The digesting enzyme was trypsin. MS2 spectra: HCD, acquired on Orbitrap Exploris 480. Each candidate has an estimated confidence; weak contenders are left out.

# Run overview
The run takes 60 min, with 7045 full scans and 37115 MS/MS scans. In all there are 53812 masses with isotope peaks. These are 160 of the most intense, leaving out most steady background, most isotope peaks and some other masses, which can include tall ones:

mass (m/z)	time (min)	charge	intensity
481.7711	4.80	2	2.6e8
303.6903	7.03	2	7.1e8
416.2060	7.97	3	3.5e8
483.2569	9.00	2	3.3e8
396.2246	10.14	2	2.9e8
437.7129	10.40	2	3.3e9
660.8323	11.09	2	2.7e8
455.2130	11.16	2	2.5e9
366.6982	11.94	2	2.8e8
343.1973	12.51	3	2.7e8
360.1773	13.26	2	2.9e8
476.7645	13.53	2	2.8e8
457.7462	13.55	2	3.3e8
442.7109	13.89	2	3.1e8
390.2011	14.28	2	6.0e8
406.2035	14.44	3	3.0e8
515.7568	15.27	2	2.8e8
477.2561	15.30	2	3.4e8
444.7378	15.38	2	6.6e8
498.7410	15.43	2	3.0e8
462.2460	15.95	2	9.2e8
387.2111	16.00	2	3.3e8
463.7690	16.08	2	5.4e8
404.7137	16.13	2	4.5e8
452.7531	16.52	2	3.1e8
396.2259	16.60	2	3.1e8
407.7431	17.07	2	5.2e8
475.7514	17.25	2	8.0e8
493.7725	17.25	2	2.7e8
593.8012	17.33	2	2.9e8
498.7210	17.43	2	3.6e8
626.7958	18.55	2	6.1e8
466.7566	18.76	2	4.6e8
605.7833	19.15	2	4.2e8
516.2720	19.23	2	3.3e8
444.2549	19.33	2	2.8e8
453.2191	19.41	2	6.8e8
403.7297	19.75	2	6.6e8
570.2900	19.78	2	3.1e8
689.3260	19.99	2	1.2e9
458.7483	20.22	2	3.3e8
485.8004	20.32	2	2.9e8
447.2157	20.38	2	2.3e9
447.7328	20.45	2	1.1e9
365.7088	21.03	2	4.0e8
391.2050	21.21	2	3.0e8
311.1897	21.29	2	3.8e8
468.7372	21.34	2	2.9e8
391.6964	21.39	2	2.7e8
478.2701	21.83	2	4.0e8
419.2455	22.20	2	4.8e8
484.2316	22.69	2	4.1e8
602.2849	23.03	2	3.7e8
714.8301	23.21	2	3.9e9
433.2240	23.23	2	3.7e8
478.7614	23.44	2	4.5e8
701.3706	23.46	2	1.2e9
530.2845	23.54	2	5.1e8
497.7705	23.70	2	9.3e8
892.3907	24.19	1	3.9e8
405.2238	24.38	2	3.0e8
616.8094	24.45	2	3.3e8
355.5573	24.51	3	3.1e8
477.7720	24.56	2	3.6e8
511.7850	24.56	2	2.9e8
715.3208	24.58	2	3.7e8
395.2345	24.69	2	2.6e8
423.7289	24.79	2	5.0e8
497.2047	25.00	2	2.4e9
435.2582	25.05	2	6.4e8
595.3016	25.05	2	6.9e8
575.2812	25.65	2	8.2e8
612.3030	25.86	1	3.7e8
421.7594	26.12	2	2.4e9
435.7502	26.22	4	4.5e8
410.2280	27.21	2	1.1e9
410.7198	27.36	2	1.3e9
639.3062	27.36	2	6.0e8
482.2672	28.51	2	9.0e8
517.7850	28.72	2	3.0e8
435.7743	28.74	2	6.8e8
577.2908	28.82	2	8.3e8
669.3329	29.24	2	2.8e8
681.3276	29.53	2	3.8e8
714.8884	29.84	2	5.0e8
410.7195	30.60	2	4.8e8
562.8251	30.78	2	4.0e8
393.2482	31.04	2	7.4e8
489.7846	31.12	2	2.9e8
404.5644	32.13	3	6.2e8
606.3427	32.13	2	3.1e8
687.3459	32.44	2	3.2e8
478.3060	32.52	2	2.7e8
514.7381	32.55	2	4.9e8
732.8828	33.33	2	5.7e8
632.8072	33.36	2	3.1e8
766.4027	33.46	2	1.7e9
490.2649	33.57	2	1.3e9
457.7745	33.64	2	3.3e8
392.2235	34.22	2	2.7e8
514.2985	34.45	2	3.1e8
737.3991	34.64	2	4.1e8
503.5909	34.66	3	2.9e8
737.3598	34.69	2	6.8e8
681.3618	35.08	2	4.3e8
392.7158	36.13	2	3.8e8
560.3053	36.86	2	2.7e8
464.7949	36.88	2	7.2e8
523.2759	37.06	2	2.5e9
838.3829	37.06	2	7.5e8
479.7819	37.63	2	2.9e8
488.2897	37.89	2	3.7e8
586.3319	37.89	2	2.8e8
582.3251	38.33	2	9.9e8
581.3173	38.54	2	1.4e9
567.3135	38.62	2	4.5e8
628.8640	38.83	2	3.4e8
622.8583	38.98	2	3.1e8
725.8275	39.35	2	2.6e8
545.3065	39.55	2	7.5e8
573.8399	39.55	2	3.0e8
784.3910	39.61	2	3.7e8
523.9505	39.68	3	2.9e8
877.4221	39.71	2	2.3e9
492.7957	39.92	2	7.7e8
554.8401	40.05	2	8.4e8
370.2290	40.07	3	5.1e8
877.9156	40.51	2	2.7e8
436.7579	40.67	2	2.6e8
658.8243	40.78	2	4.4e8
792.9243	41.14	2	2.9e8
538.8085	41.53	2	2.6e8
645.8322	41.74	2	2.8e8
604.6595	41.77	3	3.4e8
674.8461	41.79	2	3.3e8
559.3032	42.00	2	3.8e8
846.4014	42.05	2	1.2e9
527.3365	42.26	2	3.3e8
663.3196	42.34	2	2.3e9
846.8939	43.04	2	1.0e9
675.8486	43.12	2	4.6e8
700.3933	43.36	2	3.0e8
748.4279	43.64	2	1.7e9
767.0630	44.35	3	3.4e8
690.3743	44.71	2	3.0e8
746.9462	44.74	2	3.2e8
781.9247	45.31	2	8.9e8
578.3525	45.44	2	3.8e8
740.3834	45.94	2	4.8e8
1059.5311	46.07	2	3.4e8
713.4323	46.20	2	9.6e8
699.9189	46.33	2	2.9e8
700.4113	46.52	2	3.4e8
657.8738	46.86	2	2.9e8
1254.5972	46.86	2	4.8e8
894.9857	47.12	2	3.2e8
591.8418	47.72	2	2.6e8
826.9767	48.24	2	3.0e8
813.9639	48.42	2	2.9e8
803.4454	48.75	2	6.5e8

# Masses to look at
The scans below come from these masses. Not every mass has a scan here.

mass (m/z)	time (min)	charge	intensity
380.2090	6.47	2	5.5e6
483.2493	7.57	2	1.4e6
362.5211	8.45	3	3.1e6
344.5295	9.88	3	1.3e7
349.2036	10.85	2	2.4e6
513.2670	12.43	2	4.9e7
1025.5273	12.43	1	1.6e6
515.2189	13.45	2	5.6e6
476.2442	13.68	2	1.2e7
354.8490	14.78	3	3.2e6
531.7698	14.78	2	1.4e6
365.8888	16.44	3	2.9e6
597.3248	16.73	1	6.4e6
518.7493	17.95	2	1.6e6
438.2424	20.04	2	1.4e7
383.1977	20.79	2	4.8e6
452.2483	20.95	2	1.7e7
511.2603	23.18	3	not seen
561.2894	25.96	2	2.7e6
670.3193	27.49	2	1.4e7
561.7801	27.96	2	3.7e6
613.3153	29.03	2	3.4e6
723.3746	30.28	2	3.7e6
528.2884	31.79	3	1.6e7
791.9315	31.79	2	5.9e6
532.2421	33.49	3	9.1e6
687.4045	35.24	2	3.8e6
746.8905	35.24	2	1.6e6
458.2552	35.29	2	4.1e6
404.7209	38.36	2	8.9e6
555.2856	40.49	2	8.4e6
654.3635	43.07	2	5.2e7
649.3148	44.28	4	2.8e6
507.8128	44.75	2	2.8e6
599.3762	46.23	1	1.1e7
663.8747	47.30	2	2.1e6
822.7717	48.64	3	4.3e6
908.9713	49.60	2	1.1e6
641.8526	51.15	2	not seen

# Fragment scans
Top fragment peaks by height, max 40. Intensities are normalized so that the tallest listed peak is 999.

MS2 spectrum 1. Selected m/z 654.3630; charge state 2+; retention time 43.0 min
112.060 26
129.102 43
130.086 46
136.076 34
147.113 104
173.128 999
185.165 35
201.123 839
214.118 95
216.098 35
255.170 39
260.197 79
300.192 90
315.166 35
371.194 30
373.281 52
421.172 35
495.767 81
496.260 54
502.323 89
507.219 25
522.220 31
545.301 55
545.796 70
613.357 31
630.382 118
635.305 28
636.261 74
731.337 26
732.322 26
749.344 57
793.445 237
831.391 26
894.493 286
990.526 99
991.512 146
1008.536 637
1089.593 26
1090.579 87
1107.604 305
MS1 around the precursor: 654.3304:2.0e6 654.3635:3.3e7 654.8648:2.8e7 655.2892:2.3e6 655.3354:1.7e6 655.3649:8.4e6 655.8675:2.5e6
Candidate sequences:
#1 SLVNTYQEILK: 0.99
Identified fragments: y1 (147.11), y2 (260.20), y3 (373.28), y4 (502.32), y5 (630.38), y6 (793.45), y7 (894.49), y8 (1008.54), y9 (1107.60), b2 (201.12), b3 (300.19), y1-18 (129.10), y1-17 (130.09), y5-17 (613.36), y8-18 (990.53), y8-17 (991.51), y8-18^2 (495.77), y8-17^2 (496.26), y9-18 (1089.59), y9-17 (1090.58), y9-18^2 (545.30), y9-17^2 (545.80), a2 (173.13), internal VN (214.12), internal NT (216.10), internal VNT (315.17), internal QEI (371.19), internal YQE (421.17), internal NTYQ (507.22), internal TYQE (522.22), Imm-Y (136.08)

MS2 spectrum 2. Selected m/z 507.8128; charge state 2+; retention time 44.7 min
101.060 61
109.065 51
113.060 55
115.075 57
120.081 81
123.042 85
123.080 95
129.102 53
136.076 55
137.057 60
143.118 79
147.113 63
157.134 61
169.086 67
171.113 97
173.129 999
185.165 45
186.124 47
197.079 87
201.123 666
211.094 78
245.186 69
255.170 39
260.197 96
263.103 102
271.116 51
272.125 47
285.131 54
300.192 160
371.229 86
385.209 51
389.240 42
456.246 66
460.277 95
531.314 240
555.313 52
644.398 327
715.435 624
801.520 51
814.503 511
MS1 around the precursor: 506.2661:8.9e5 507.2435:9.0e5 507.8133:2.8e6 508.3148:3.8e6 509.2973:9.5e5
Candidate sequences:
#1 SLVALAAELK: 0.99
Identified fragments: y1 (147.11), y2 (260.20), y3 (389.24), y4 (460.28), y5 (531.31), y6 (644.40), y7 (715.44), y8 (814.50), b2 (201.12), b3 (300.19), b4 (371.23), y1-18 (129.10), a2 (173.13), internal VA-28 (143.12), internal VA (171.11), internal AAE (272.13), internal LAAE (385.21)

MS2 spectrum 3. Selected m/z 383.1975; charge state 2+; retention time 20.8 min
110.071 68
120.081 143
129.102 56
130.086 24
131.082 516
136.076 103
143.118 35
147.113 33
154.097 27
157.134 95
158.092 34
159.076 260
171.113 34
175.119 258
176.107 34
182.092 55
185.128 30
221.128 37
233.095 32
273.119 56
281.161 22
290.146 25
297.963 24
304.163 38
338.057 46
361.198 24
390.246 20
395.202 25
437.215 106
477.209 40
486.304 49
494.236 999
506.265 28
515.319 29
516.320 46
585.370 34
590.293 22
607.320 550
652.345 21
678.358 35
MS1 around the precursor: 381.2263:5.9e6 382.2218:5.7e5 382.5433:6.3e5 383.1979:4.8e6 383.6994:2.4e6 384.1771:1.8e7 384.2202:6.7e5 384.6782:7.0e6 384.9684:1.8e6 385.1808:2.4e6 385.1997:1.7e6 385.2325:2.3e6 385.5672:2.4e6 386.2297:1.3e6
Candidate sequences:
#1 SAIGFDR: 0.99
Identified fragments: y1 (175.12), y2 (290.15), y3 (437.22), y4 (494.24), y5 (607.32), y5^2 (304.16), y6 (678.36), b2 (159.08), y1-17 (158.09), y2-17 (273.12), y4-17 (477.21), y5-17 (590.29), a2 (131.08), internal IG-28 (143.12), internal AI-28 (157.13), internal IG (171.11), internal AI (185.13), Imm-F (120.08)

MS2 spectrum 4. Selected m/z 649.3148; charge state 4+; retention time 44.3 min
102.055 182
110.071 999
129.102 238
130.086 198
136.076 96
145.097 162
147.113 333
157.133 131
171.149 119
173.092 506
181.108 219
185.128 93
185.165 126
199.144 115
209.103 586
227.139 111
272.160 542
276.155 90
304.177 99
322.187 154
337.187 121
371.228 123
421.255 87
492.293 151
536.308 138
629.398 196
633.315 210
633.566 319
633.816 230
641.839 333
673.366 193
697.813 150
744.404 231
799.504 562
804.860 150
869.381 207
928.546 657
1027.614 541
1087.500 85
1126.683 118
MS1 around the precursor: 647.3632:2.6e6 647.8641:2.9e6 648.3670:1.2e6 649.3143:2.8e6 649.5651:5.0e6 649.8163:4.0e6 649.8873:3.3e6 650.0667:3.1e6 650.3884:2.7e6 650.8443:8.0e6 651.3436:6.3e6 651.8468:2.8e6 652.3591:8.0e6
Candidate sequences:
#1 HAIVAITEHM(+15.99)C(+57.02)DVDELAHFIEK: 0.99
Identified fragments: y1 (147.11), y2 (276.16), y4 (536.31), y5 (673.37), y5^2 (337.19), y6 (744.40), y18^2 (1087.50), b2 (209.10), b3 (322.19), b4 (421.26), b5 (492.29), b12^2 (697.81), b14^2 (804.86), b15^2 (869.38), y1-18 (129.10), y1-17 (130.09), y3-18 (371.23), b3-18 (304.18), a2 (181.11), prec-64^4 (633.32), internal AI-28 (157.13), internal AI (185.13), Imm-E (102.06), Imm-H (110.07), prec-64^4 iso1 (633.57), prec-64^4 iso2 (633.82)

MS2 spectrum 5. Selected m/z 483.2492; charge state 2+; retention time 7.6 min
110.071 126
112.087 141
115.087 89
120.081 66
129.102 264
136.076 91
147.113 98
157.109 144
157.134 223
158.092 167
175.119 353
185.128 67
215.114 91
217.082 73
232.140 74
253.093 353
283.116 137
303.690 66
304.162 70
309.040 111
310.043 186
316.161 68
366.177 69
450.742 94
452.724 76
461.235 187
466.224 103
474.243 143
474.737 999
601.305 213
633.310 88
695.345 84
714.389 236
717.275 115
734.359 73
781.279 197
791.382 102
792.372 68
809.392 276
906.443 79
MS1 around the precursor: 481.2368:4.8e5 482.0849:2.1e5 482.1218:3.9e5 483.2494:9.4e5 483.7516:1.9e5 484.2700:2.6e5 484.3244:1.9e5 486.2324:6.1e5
Candidate sequences:
#1 RNNFTTGR: 0.99
Identified fragments: y1 (175.12), y2 (232.14), y6 (695.35), y7 (809.39), b5 (633.31), b6 (734.36), b7 (791.38), y1-18 (157.11), y1-17 (158.09), y2-17 (215.11), y3-17 (316.16), y7-17 (792.37), prec-18^2 (474.24), prec-17^2 (474.74), Imm-R-17 (112.09), Imm-F (120.08)

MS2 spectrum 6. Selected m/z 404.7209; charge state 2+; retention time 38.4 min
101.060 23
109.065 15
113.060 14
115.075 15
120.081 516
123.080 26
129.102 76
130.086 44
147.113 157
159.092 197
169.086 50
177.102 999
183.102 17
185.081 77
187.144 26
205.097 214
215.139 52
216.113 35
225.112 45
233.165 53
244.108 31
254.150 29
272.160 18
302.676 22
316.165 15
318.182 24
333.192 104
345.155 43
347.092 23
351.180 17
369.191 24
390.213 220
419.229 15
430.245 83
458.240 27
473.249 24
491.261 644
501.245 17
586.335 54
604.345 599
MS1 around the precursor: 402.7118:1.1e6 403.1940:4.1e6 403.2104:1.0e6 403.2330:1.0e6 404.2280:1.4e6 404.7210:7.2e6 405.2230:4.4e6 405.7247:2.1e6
Candidate sequences:
#1 GFITGWK: 0.98
Identified fragments: y1 (147.11), y2 (333.19), y3 (390.21), y4 (491.26), y5 (604.35), y5^2 (302.68), b2 (205.10), b3 (318.18), b4 (419.23), y1-18 (129.10), y1-17 (130.09), y2-17 (316.17), y4-18 (473.25), y5-18 (586.34), b5-18 (458.24), a2 (177.10), internal IT-28 (187.14), internal IT (215.14), internal GW-28 (216.11), internal GW (244.11), internal ITG-18 (254.15), internal ITG (272.16), internal TGW (345.16), Imm-F (120.08), Imm-W (159.09)

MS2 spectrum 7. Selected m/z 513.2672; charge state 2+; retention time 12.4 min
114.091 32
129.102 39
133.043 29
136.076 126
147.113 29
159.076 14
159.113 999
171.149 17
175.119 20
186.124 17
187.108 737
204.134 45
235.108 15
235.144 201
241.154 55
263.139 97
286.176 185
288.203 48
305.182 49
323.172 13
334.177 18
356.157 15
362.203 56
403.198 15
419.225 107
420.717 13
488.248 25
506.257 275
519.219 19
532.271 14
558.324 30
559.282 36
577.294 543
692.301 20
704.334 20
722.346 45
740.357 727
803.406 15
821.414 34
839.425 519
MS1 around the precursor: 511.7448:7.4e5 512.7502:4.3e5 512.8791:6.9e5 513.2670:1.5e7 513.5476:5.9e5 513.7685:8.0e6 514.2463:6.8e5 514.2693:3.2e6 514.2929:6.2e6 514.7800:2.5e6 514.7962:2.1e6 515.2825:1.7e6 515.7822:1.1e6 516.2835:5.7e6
Candidate sequences:
#1 SVVYASGGTGK: 0.99
Identified fragments: y1 (147.11), y2 (204.13), y3 (305.18), y4 (362.20), y5 (419.23), y6 (506.26), y7 (577.29), y8 (740.36), y9 (839.43), b2 (187.11), b3 (286.18), y1-18 (129.10), y2-18 (186.12), y6-18 (488.25), y7-18 (559.28), y8-18 (722.35), y9-18 (821.41), a2 (159.11), internal AS (159.08), internal YA (235.11), internal VY-28 (235.14), internal VY (263.14), internal VYA (334.18), Imm-Y (136.08)

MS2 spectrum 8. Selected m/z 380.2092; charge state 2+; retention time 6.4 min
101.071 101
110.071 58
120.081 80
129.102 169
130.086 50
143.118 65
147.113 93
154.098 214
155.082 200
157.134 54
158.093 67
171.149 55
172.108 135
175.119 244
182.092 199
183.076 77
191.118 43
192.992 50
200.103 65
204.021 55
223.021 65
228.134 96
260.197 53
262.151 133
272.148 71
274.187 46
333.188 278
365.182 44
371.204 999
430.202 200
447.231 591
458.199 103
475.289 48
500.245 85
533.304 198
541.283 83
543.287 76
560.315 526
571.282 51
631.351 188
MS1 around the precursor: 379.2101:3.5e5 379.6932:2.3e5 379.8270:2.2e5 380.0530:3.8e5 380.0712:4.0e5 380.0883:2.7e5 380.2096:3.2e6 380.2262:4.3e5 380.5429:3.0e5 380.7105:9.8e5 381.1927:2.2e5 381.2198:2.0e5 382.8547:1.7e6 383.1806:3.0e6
Candidate sequences:
#1 QALNASR: 0.99
Identified fragments: y1 (175.12), y2 (262.15), y3 (333.19), y4 (447.23), y5 (560.32), y6 (631.35), b2 (200.10), y1-17 (158.09), y4-17 (430.20), y5-17 (543.29), y5-17^2 (272.15), b2-18 (182.09), b2-17 (183.08), a1 (101.07), a2 (172.11), prec-18^2 (371.20), internal LN (228.13)

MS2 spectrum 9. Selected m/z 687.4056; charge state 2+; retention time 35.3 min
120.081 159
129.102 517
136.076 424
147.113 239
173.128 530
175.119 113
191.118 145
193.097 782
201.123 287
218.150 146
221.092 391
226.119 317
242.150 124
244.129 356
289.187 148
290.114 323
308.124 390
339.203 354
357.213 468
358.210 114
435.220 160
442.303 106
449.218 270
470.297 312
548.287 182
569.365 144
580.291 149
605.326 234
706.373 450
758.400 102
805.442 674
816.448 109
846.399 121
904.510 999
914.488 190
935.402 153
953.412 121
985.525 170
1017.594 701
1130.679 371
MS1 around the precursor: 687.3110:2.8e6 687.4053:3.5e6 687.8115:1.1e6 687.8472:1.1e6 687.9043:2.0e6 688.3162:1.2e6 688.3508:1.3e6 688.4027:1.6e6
Candidate sequences:
#1 DKLIVVTGLSGSGK: 0.99
Identified fragments: y1 (147.11), y5 (435.22), y7 (605.33), y8 (706.37), y9 (805.44), y10 (904.51), y11 (1017.59), y12 (1130.68), b2 (244.13), b3 (357.21), b4 (470.30), b5 (569.37), y1-18 (129.10), b2-18 (226.12), b3-18 (339.20), a4 (442.30), internal VT-28 (173.13), internal VT (201.12)

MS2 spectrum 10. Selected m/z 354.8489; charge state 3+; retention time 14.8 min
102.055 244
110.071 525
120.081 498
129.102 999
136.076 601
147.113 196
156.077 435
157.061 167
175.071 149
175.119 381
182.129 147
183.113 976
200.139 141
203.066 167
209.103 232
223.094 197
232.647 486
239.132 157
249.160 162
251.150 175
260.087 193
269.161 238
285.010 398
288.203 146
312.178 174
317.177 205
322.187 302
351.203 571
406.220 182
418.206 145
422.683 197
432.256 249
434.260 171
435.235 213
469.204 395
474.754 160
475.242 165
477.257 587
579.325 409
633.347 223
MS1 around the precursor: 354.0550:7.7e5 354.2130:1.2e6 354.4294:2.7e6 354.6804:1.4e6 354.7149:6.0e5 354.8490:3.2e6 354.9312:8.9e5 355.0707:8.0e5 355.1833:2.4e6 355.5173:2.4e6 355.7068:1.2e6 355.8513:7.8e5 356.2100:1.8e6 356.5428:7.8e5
Candidate sequences:
#1 QVSDGVAHIH: 0.99
Identified fragments: y1 (156.08), y2 (269.16), y3 (406.22), y4 (477.26), y4^2 (239.13), y6 (633.35), y6^2 (317.18), y8^2 (418.21), y2-18 (251.15), b5-18 (469.20), a2 (200.14), internal SDG (260.09), internal AHI (322.19), Imm-H (110.07)

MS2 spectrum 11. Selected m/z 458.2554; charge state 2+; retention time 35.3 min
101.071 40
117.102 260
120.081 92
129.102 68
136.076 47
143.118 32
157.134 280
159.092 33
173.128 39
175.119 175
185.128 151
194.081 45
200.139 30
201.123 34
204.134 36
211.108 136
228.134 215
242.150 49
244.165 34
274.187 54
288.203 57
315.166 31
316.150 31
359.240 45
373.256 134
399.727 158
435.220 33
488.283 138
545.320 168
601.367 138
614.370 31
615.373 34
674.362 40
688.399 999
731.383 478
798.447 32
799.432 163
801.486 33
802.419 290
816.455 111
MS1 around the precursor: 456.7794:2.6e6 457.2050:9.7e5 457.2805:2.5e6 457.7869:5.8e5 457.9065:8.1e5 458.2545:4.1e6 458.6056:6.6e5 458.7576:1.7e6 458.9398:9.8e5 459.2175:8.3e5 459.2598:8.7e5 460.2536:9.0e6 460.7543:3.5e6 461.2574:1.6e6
Candidate sequences:
#1 LAGEWALR: 0.99
Identified fragments: y1 (175.12), y2 (288.20), y3 (359.24), y4 (545.32), y5 (674.36), y6 (731.38), y7 (802.42), b2 (185.13), b3 (242.15), a2 (157.13), Imm-W (159.09)

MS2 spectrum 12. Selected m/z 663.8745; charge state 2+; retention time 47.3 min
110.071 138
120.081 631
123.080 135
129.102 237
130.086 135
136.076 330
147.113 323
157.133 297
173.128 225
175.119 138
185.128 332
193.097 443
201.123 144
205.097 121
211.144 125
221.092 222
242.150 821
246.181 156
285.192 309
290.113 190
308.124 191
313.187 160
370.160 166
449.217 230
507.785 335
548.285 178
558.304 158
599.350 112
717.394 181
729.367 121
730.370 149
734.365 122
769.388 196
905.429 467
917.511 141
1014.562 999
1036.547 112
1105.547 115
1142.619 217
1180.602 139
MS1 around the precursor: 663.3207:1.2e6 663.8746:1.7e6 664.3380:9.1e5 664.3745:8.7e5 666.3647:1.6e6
Candidate sequences:
#1 LAGAPSLGWLDVK: 0.99
Identified fragments: y1 (147.11), y2 (246.18), y6 (717.39), y8 (917.51), y9 (1014.56), y9^2 (507.79), y11 (1142.62), b2 (185.13), b3 (242.15), b4 (313.19), y1-18 (129.10), y1-17 (130.09), a2 (157.13), a4 (285.19), internal SL-28 (173.13), internal SL (201.12)

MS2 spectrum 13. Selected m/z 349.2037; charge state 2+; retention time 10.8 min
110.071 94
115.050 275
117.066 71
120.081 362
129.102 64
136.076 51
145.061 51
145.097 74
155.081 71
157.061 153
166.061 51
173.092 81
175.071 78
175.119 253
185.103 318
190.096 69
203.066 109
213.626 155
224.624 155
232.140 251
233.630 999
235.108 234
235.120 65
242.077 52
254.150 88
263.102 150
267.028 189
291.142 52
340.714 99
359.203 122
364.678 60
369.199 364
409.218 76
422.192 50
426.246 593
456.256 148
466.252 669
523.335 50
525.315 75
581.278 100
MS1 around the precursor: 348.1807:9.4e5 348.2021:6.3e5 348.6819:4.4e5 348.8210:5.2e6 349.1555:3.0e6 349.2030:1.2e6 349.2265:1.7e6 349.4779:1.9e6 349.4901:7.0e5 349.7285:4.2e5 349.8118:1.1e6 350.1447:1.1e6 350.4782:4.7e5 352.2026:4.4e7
Candidate sequences:
#1 ATVPGPR: 0.55
#2 something unlisted: 0.45
Identified fragments: y1 (175.12), y4 (426.25), y4^2 (213.63), y5 (525.32), b2 (173.09), y4-17 (409.22), b2-18 (155.08), b3-18 (254.15), a2 (145.10)

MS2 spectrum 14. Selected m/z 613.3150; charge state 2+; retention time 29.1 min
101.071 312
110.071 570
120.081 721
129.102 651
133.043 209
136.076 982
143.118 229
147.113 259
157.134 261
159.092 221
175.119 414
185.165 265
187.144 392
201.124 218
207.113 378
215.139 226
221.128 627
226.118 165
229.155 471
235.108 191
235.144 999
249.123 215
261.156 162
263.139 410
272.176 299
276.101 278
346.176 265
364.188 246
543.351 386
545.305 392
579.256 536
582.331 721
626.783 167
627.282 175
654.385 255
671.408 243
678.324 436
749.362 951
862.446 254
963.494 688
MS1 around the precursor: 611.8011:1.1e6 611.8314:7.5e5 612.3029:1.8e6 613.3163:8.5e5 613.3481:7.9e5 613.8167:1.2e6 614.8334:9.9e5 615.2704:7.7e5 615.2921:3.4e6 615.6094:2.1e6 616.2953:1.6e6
Candidate sequences:
#1 YVTIAVGC(+57.02)TGGK: 0.99
Identified fragments: y1 (147.11), y3 (261.16), y6 (579.26), y7 (678.32), y8 (749.36), y9 (862.45), y10 (963.49), b2 (263.14), b3 (364.19), y1-18 (129.10), b3-18 (346.18), a2 (235.14), Imm-C(cam) (133.04), Imm-Y (136.08)

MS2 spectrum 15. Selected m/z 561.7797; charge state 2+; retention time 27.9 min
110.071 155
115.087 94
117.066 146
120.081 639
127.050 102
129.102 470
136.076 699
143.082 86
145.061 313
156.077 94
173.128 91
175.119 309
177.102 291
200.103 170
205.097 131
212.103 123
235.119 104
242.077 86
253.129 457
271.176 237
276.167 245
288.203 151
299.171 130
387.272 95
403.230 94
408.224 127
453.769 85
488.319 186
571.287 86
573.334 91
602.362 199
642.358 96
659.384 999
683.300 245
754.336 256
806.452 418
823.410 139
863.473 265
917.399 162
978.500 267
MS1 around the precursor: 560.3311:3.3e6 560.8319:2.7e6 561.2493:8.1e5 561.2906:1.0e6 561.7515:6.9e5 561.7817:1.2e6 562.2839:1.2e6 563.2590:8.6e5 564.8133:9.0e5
Candidate sequences:
#1 GSN(+0.98)GFGNTVIR: 0.99
Identified fragments: y1 (175.12), y2 (288.20), y3 (387.27), y4 (488.32), y5 (602.36), y6 (659.38), y7 (806.45), y8 (863.47), y9 (978.50), b2 (145.06), y2-17 (271.18), y6-17 (642.36), b2-18 (127.05), b3-18 (242.08), a2 (117.07), internal GF-28 (177.10), internal GF (205.10), Imm-F (120.08)

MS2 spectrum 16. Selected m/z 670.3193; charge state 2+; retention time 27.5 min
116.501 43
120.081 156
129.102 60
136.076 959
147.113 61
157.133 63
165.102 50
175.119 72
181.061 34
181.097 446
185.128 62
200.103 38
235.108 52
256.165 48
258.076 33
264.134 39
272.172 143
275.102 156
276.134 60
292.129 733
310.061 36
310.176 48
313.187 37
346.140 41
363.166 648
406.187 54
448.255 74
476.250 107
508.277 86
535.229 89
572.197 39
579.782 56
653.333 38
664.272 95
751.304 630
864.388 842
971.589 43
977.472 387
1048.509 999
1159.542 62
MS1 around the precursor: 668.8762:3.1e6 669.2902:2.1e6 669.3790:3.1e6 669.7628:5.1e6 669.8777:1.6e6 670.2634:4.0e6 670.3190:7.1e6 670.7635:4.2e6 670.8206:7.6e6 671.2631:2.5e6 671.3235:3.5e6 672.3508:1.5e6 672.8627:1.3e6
Candidate sequences:
#1 YQAIISEEC(+57.02)AR: 0.99
Identified fragments: y1 (175.12), y3 (406.19), y4 (535.23), y5 (664.27), y6 (751.30), y7 (864.39), y8 (977.47), y9 (1048.51), b2 (292.13), b3 (363.17), b4 (476.25), y10-17 (1159.54), y10-18^2 (579.78), b2-17 (275.10), b3-17 (346.14), a2 (264.13), a4 (448.26), internal AI-28 (157.13), internal AI (185.13), internal QA (200.10), internal QAI (313.19), Imm-Y (136.08)

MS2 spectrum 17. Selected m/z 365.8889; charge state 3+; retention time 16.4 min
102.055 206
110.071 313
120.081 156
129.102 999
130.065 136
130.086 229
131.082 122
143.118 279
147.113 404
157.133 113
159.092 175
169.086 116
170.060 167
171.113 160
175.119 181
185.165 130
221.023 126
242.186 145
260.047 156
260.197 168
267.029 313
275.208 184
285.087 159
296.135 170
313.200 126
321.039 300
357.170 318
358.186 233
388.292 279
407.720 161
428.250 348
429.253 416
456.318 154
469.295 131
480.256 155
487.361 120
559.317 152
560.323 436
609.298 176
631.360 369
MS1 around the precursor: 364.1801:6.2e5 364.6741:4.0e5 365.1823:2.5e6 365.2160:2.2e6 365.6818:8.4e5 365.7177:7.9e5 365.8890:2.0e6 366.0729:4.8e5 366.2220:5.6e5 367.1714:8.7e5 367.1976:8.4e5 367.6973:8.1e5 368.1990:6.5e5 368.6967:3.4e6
Candidate sequences:
#1 GTHIAEVLKK: 0.99
Identified fragments: y1 (147.11), y2 (275.21), y3 (388.29), y4 (487.36), y8^2 (469.30), y8^3 (313.20), b3 (296.14), b5 (480.26), b6 (609.30), y1-18 (129.10), y1-17 (130.09), a2 (131.08), Imm-E (102.06), Imm-H (110.07)

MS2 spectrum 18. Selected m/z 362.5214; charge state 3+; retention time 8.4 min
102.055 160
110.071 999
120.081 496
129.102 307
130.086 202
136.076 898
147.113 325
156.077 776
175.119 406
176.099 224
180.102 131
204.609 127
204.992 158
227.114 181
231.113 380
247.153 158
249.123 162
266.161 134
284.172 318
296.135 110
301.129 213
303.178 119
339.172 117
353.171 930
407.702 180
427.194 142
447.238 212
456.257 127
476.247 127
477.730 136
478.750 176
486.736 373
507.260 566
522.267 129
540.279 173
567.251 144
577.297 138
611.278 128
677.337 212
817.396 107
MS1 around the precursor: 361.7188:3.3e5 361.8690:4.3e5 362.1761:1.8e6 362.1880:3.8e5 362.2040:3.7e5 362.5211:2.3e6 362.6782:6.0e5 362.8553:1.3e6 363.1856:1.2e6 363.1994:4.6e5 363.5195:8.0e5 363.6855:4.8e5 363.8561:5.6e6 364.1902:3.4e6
Candidate sequences:
#1 IGTHHIAEAH: 0.99
Identified fragments: y1 (156.08), y2 (227.11), y4 (427.19), y5 (540.28), y6 (677.34), y6^2 (339.17), y7^2 (407.70), y9^2 (486.74), y5-18 (522.27), y9-18^2 (477.73), internal GTH (296.14), Imm-E (102.06), Imm-H (110.07)

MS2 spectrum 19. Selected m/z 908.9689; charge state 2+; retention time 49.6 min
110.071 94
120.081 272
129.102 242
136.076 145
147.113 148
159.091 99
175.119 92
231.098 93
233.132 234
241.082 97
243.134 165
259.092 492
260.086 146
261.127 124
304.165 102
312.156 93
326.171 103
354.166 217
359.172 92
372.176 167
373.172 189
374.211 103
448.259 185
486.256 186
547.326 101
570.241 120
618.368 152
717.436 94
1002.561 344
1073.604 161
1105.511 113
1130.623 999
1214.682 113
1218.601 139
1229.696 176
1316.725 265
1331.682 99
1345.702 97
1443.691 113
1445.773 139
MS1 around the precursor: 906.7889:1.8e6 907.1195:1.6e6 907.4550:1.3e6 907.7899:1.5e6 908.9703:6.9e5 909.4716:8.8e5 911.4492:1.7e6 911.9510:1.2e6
Candidate sequences:
#1 EEIESVGAGDIVAVMGLK: 0.99
Identified fragments: y1 (147.11), y4 (448.26), y5 (547.33), y6 (618.37), y7 (717.44), y10 (1002.56), y11 (1073.60), y12 (1130.62), y13 (1229.70), y14 (1316.73), y15 (1445.77), b2 (259.09), b3 (372.18), y1-18 (129.10), b2-18 (241.08), b3-18 (354.17), b5-18 (570.24), a2 (231.10), internal EI (243.13), internal ESVG (373.17)

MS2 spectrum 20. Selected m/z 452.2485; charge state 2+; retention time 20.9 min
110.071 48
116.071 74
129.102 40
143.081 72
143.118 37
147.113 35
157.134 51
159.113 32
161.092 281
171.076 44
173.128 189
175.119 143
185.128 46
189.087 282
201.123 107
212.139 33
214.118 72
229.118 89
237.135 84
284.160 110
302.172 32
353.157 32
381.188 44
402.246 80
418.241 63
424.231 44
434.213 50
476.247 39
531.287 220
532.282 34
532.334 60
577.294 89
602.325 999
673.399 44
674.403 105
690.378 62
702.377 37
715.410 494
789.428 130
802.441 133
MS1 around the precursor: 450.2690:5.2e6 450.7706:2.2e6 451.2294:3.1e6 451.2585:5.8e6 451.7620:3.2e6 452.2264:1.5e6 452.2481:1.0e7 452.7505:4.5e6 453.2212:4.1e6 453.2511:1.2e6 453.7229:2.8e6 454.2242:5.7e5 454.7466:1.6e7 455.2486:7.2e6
Candidate sequences:
#1 TSIAENLR: 0.99
Identified fragments: y1 (175.12), y3 (402.25), y4 (531.29), y5 (602.33), y6 (715.41), y7 (802.44), b2 (189.09), b3 (302.17), b2-18 (171.08), b3-18 (284.16), a2 (161.09), internal IA-28 (157.13), internal SI-28 (173.13), internal IA (185.13), internal SI (201.12)

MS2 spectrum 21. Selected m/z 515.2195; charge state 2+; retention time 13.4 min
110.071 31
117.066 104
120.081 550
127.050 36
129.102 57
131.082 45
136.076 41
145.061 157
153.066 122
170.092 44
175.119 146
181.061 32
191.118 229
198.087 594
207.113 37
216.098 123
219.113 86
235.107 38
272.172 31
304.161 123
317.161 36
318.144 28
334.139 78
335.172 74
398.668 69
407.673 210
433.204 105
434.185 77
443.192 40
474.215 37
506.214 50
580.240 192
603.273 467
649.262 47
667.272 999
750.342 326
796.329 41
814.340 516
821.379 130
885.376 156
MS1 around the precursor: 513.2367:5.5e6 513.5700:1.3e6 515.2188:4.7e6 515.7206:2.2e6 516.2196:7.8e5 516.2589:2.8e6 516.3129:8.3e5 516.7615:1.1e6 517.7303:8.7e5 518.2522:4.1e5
Candidate sequences:
#1 GSAFSM(+15.99)EER: 0.99
Identified fragments: y1 (175.12), y2 (304.16), y3 (433.20), y4 (580.24), y5 (667.27), y5^2 (334.14), y6 (814.34), y6^2 (407.67), y7 (885.38), y7^2 (443.19), b2 (145.06), b3 (216.10), y5-64 (603.27), y5-18 (649.26), y6-64 (750.34), y6-18 (796.33), y6-18^2 (398.67), y7-64 (821.38), y7-18^2 (434.19), b2-18 (127.05), b3-18 (198.09), a2 (117.07), prec-18^2 (506.21), internal AF-28 (191.12), internal FS-28 (207.11), internal AF (219.11), internal FS (235.11), Imm-F (120.08)

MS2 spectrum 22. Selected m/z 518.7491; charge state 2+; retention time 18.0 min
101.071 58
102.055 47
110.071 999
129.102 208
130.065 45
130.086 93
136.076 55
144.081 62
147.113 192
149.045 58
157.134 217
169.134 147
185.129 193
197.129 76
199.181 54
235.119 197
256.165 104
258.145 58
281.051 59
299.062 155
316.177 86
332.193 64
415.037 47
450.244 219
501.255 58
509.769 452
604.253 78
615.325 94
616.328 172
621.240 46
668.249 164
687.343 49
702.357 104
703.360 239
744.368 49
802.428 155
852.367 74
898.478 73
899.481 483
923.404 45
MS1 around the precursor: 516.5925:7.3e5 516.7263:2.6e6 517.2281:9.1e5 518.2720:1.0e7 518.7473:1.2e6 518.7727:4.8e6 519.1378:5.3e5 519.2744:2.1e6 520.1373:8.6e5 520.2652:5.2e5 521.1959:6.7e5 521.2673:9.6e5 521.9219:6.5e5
Candidate sequences:
#1 IAAIGEM(+15.99)C(+57.02)R: 0.80
#2 something unlisted: 0.20
Identified fragments: y5 (668.25), y7 (852.37), y8 (923.40), b2 (185.13), b3 (256.17), b7 (702.36), y5-64 (604.25), a2 (157.13), Imm-E (102.06)

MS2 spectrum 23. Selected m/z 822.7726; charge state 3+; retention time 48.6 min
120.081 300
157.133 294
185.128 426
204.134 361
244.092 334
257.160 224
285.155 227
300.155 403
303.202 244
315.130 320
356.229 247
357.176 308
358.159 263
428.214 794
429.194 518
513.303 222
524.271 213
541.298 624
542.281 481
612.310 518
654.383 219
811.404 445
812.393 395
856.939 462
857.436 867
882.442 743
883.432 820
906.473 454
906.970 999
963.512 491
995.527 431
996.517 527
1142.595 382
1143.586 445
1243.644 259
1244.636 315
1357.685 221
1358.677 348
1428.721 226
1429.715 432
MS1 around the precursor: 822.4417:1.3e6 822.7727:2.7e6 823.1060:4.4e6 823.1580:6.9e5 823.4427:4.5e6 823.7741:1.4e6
Candidate sequences:
#1 IADQLIVGGGIANTFIAAQ(+0.98)GHDVGK: 0.85
#2 IADQLIVGGGIAN(+0.98)TFIAAQGHDVGK: 0.10
These differ only in where the modification sits.
Identified fragments (best match): y2 (204.13), y3 (303.20), y6 (612.31), y8 (812.39), y9 (883.43), y10 (996.52), y11 (1143.59), y12 (1244.64), y13 (1358.68), y14 (1429.72), y18^2 (857.44), y19^2 (906.97), y20^2 (963.51), b2 (185.13), b3 (300.16), b4 (428.21), b5 (541.30), b6 (654.38), b5-17 (524.27), a2 (157.13), a5 (513.30), internal DQ (244.09), internal GGGI (285.16), internal ADQ (315.13), internal DQL (357.18), Imm-F (120.08)

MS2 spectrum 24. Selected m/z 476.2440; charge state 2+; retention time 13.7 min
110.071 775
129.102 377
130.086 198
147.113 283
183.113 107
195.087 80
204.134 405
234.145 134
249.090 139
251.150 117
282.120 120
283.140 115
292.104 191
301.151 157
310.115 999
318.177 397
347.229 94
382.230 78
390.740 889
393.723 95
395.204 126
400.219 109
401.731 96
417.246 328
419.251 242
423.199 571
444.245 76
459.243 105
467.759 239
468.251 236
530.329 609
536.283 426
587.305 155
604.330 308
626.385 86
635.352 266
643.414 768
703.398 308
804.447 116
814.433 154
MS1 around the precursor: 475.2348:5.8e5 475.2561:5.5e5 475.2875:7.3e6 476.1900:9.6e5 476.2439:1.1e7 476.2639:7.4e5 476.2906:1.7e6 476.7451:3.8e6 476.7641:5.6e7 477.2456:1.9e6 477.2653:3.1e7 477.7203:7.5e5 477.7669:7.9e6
Candidate sequences:
#1 M(+15.99)TVQELSK: 0.99
Identified fragments: y1 (147.11), y2 (234.15), y3 (347.23), y5 (604.33), y6 (703.40), y7 (804.45), b2 (249.09), y1-18 (129.10), y1-17 (130.09), y4-17 (459.24), y5-17 (587.31), y7-18^2 (393.72), prec-64^2 (444.25)
Further peaks fit a co-eluting peptide: DGHLIVNGK (2+), giving y2 (204.13), b3 (310.12), y3 (318.18), y4 (417.25), b4 (423.20), y5 (530.33), b5 (536.28), b6 (635.35), y6 (643.41)

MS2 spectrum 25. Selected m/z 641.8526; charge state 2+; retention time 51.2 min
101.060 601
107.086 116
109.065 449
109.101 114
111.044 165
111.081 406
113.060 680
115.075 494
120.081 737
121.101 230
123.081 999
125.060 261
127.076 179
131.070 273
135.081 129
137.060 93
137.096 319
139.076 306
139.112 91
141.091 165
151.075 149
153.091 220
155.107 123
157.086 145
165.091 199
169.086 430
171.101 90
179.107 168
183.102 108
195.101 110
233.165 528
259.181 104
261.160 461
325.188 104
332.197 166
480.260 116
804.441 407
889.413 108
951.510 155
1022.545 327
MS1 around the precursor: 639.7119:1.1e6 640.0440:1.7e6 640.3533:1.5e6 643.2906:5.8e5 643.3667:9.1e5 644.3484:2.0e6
Candidate sequences:
#1 FLAFPNIWFK: 0.90
Identified fragments: y3 (480.26), y6 (804.44), y7 (951.51), y8 (1022.55), b2 (261.16), b3 (332.20), a2 (233.17), internal PNI (325.19), Imm-F (120.08)

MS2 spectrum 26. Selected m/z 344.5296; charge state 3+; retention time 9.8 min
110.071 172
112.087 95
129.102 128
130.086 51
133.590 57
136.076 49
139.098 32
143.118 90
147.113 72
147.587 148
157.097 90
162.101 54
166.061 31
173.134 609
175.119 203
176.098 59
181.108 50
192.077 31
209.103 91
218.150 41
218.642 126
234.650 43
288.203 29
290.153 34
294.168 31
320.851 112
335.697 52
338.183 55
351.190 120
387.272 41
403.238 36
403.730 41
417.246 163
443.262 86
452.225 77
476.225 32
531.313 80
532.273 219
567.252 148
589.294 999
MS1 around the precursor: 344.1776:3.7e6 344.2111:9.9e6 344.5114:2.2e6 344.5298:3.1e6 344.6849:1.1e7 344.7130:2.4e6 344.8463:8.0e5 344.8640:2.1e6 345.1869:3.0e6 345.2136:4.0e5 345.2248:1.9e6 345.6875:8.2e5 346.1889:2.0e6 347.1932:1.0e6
Candidate sequences:
#1 AHQGGLHLAK: 0.70
#2 something unlisted: 0.30
Identified fragments: y1 (147.11), y2 (218.15), y4^2 (234.65), y9^3 (320.85), b2 (209.10), y1-18 (129.10), y1-17 (130.09), y8-17^2 (403.73), a2 (181.11), Imm-H (110.07)

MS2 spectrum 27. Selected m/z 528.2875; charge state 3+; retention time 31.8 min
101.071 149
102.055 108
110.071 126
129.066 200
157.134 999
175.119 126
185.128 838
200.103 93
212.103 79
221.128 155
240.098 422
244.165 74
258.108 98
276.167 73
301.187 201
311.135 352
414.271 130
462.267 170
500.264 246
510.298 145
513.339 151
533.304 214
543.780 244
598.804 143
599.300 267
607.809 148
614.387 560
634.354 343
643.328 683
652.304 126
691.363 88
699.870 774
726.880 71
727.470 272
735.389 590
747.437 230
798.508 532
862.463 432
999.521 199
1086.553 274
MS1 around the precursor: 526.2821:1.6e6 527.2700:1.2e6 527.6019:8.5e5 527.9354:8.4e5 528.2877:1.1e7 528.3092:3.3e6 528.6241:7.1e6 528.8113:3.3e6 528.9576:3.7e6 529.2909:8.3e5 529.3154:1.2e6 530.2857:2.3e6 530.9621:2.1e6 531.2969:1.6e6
Candidate sequences:
#1 LALAQSHDITASVTR: 0.99
Identified fragments: y1 (175.12), y2 (276.17), y4 (462.27), y5 (533.30), y6 (634.35), y7 (747.44), y8 (862.46), y9 (999.52), y9^2 (500.26), y10 (1086.55), y10^2 (543.78), y11^2 (607.81), y12^2 (643.33), y13^2 (699.87), y14^2 (735.39), b2 (185.13), y11-18^2 (598.80), y11-17^2 (599.30), y13-17^2 (691.36), y14-17^2 (726.88), a2 (157.13), internal AQ (200.10), Imm-Q (101.07), Imm-H (110.07)
Further peaks fit a co-eluting peptide: EQALTVLGPK (2+), giving y2 (244.17), b2 (258.11), y3 (301.19), y4 (414.27), y5 (513.34), y6 (614.39), y7 (727.47), y8 (798.51)

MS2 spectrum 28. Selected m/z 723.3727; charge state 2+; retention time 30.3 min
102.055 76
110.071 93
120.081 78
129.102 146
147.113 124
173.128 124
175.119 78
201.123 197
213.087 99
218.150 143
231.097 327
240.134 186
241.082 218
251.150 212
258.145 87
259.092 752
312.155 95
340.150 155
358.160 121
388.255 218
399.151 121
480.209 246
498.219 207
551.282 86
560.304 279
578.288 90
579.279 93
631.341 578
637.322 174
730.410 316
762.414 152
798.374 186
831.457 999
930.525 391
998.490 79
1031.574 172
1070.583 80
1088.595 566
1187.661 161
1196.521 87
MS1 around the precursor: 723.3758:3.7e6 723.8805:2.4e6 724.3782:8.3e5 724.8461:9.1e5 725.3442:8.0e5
Candidate sequences:
#1 EEVGTVTVAGDGIAK: 0.90
Identified fragments: y1 (147.11), y2 (218.15), y4 (388.26), y6 (560.30), y7 (631.34), y8 (730.41), y9 (831.46), y10 (930.53), y11 (1031.57), y12 (1088.60), y13 (1187.66), b2 (259.09), b3 (358.16), y1-18 (129.10), y2-17 (201.12), y12-18 (1070.58), b2-18 (241.08), b3-18 (340.15), b5-18 (498.22), a1 (102.06), a2 (231.10), internal VGT-18 (240.13), internal VGT (258.15)

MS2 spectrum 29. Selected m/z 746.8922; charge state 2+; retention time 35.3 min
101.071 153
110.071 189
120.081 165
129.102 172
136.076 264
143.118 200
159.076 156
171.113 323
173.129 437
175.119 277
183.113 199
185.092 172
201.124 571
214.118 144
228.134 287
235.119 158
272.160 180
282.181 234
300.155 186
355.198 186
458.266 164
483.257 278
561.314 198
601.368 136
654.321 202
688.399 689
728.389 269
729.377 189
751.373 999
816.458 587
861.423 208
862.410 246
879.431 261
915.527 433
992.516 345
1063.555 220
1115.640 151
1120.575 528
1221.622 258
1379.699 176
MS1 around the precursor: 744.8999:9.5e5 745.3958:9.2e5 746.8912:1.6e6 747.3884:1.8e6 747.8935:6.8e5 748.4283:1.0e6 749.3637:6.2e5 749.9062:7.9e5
Candidate sequences:
#1 IGTTGAIQPHINVGD: 0.99
Identified fragments: y6 (654.32), y7 (751.37), y8 (879.43), y9 (992.52), y10 (1063.56), y11 (1120.58), y12 (1221.62), y14 (1379.70), b2 (171.11), b3 (272.16), y8-18 (861.42), y8-17 (862.41), b4-18 (355.20), b6-18 (483.26), a2 (143.12), internal GT (159.08), internal NV (214.12), internal IN (228.13), internal PH (235.12), internal PHINV (561.31), Imm-Q (101.07), Imm-H (110.07)

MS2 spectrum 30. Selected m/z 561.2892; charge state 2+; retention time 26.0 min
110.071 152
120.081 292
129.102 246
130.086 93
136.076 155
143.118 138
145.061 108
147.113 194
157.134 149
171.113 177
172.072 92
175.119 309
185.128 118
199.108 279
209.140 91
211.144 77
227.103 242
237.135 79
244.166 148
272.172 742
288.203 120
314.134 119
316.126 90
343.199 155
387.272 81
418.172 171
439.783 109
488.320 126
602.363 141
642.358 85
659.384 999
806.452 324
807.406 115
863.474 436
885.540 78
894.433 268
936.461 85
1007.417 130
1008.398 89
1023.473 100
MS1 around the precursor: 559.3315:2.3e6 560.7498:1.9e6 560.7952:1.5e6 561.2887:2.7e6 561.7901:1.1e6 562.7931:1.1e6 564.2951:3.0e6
Compared with scan 15, the neutral mass is about 0.98 Da lighter. The peaks in common include scan 15's y1, y2, y3, y4, y5, y6, y7 and y8.
Candidate sequences:
#1 GSNGFGNTVIR: 0.99
Identified fragments: y1 (175.12), y2 (288.20), y3 (387.27), y4 (488.32), y5 (602.36), y6 (659.38), y7 (806.45), y8 (863.47), b2 (145.06), b4 (316.13), y6-17 (642.36), internal NG (172.07), Imm-F (120.08)

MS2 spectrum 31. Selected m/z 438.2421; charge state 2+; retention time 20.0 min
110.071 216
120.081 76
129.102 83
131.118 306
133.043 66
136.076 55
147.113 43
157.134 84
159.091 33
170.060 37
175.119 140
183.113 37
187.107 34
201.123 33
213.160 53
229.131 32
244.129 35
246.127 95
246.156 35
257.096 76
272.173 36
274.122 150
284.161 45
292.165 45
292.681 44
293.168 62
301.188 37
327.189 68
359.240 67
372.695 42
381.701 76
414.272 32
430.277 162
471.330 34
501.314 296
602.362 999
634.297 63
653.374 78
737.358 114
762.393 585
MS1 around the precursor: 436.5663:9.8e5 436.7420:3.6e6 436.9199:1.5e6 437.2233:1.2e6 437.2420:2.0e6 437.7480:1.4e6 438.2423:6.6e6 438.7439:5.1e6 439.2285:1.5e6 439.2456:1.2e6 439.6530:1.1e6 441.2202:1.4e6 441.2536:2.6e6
Candidate sequences:
#1 IC(+57.02)TAALAR: 0.99
Identified fragments: y1 (175.12), y2 (246.16), y3 (359.24), y4 (430.28), y5 (501.31), y6 (602.36), y7 (762.39), y7^2 (381.70), b2 (274.12), y2-17 (229.13), y6-18^2 (292.68), y7-18^2 (372.70), a2 (246.13), internal TAA (244.13), Imm-C(cam) (133.04)

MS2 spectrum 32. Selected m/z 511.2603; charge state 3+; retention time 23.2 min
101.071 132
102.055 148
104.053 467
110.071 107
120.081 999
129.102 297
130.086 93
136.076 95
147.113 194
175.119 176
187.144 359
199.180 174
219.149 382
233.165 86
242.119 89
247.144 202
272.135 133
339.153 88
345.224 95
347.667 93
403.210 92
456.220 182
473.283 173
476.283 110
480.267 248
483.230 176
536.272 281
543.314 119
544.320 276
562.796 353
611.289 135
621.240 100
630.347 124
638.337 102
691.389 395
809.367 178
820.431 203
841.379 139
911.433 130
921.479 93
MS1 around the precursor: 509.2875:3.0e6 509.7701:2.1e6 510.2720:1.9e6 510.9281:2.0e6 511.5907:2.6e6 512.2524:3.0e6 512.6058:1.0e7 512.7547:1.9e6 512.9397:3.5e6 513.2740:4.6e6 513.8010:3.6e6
Candidate sequences:
#1 RDPNQTEFAQAVR: 0.99
Identified fragments: y1 (175.12), y3 (345.22), y4 (473.28), y5 (544.32), y6 (691.39), y7 (820.43), y8 (921.48), b2 (272.14), b4 (483.23), b4^2 (242.12), b5 (611.29), b7 (841.38), b6-18^2 (347.67), Imm-Q (101.07), Imm-E (102.06), Imm-F (120.08)

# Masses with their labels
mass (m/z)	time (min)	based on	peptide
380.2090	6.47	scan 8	QALNASR
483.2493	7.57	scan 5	RNNFTTGR
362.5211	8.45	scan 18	IGTHHIAEAH
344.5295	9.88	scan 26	AHQGGLHLAK (uncertain)
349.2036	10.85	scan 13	ATVPGPR (uncertain)
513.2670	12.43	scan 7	SVVYASGGTGK
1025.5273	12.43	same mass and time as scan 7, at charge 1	SVVYASGGTGK
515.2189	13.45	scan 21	GSAFSM(+15.99)EER
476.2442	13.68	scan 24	M(+15.99)TVQELSK
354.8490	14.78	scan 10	QVSDGVAHIH
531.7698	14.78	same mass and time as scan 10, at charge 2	QVSDGVAHIH
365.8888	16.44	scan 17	GTHIAEVLKK
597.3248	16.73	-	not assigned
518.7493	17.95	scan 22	IAAIGEM(+15.99)C(+57.02)R (uncertain)
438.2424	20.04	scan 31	IC(+57.02)TAALAR
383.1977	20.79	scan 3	SAIGFDR
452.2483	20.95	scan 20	TSIAENLR
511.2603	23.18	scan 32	RDPNQTEFAQAVR
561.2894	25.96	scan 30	GSNGFGNTVIR
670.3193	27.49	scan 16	YQAIISEEC(+57.02)AR
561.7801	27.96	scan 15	GSN(+0.98)GFGNTVIR
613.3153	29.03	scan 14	YVTIAVGC(+57.02)TGGK
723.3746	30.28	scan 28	EEVGTVTVAGDGIAK
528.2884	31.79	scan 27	LALAQSHDITASVTR
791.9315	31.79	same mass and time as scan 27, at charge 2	LALAQSHDITASVTR
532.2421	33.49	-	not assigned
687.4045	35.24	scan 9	DKLIVVTGLSGSGK
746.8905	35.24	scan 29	IGTTGAIQPHINVGD
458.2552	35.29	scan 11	LAGEWALR
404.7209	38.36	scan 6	GFITGWK
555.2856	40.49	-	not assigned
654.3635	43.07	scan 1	SLVNTYQEILK
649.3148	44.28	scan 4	HAIVAITEHM(+15.99)C(+57.02)DVDELAHFIEK
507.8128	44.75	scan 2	SLVALAAELK
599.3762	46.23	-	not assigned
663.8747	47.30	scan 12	LAGAPSLGWLDVK
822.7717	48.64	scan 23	IADQLIVGGGIANTFIAAQ(+0.98)GHDVGK (site uncertain)
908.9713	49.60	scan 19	EEIESVGAGDIVAVMGLK
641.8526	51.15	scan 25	FLAFPNIWFK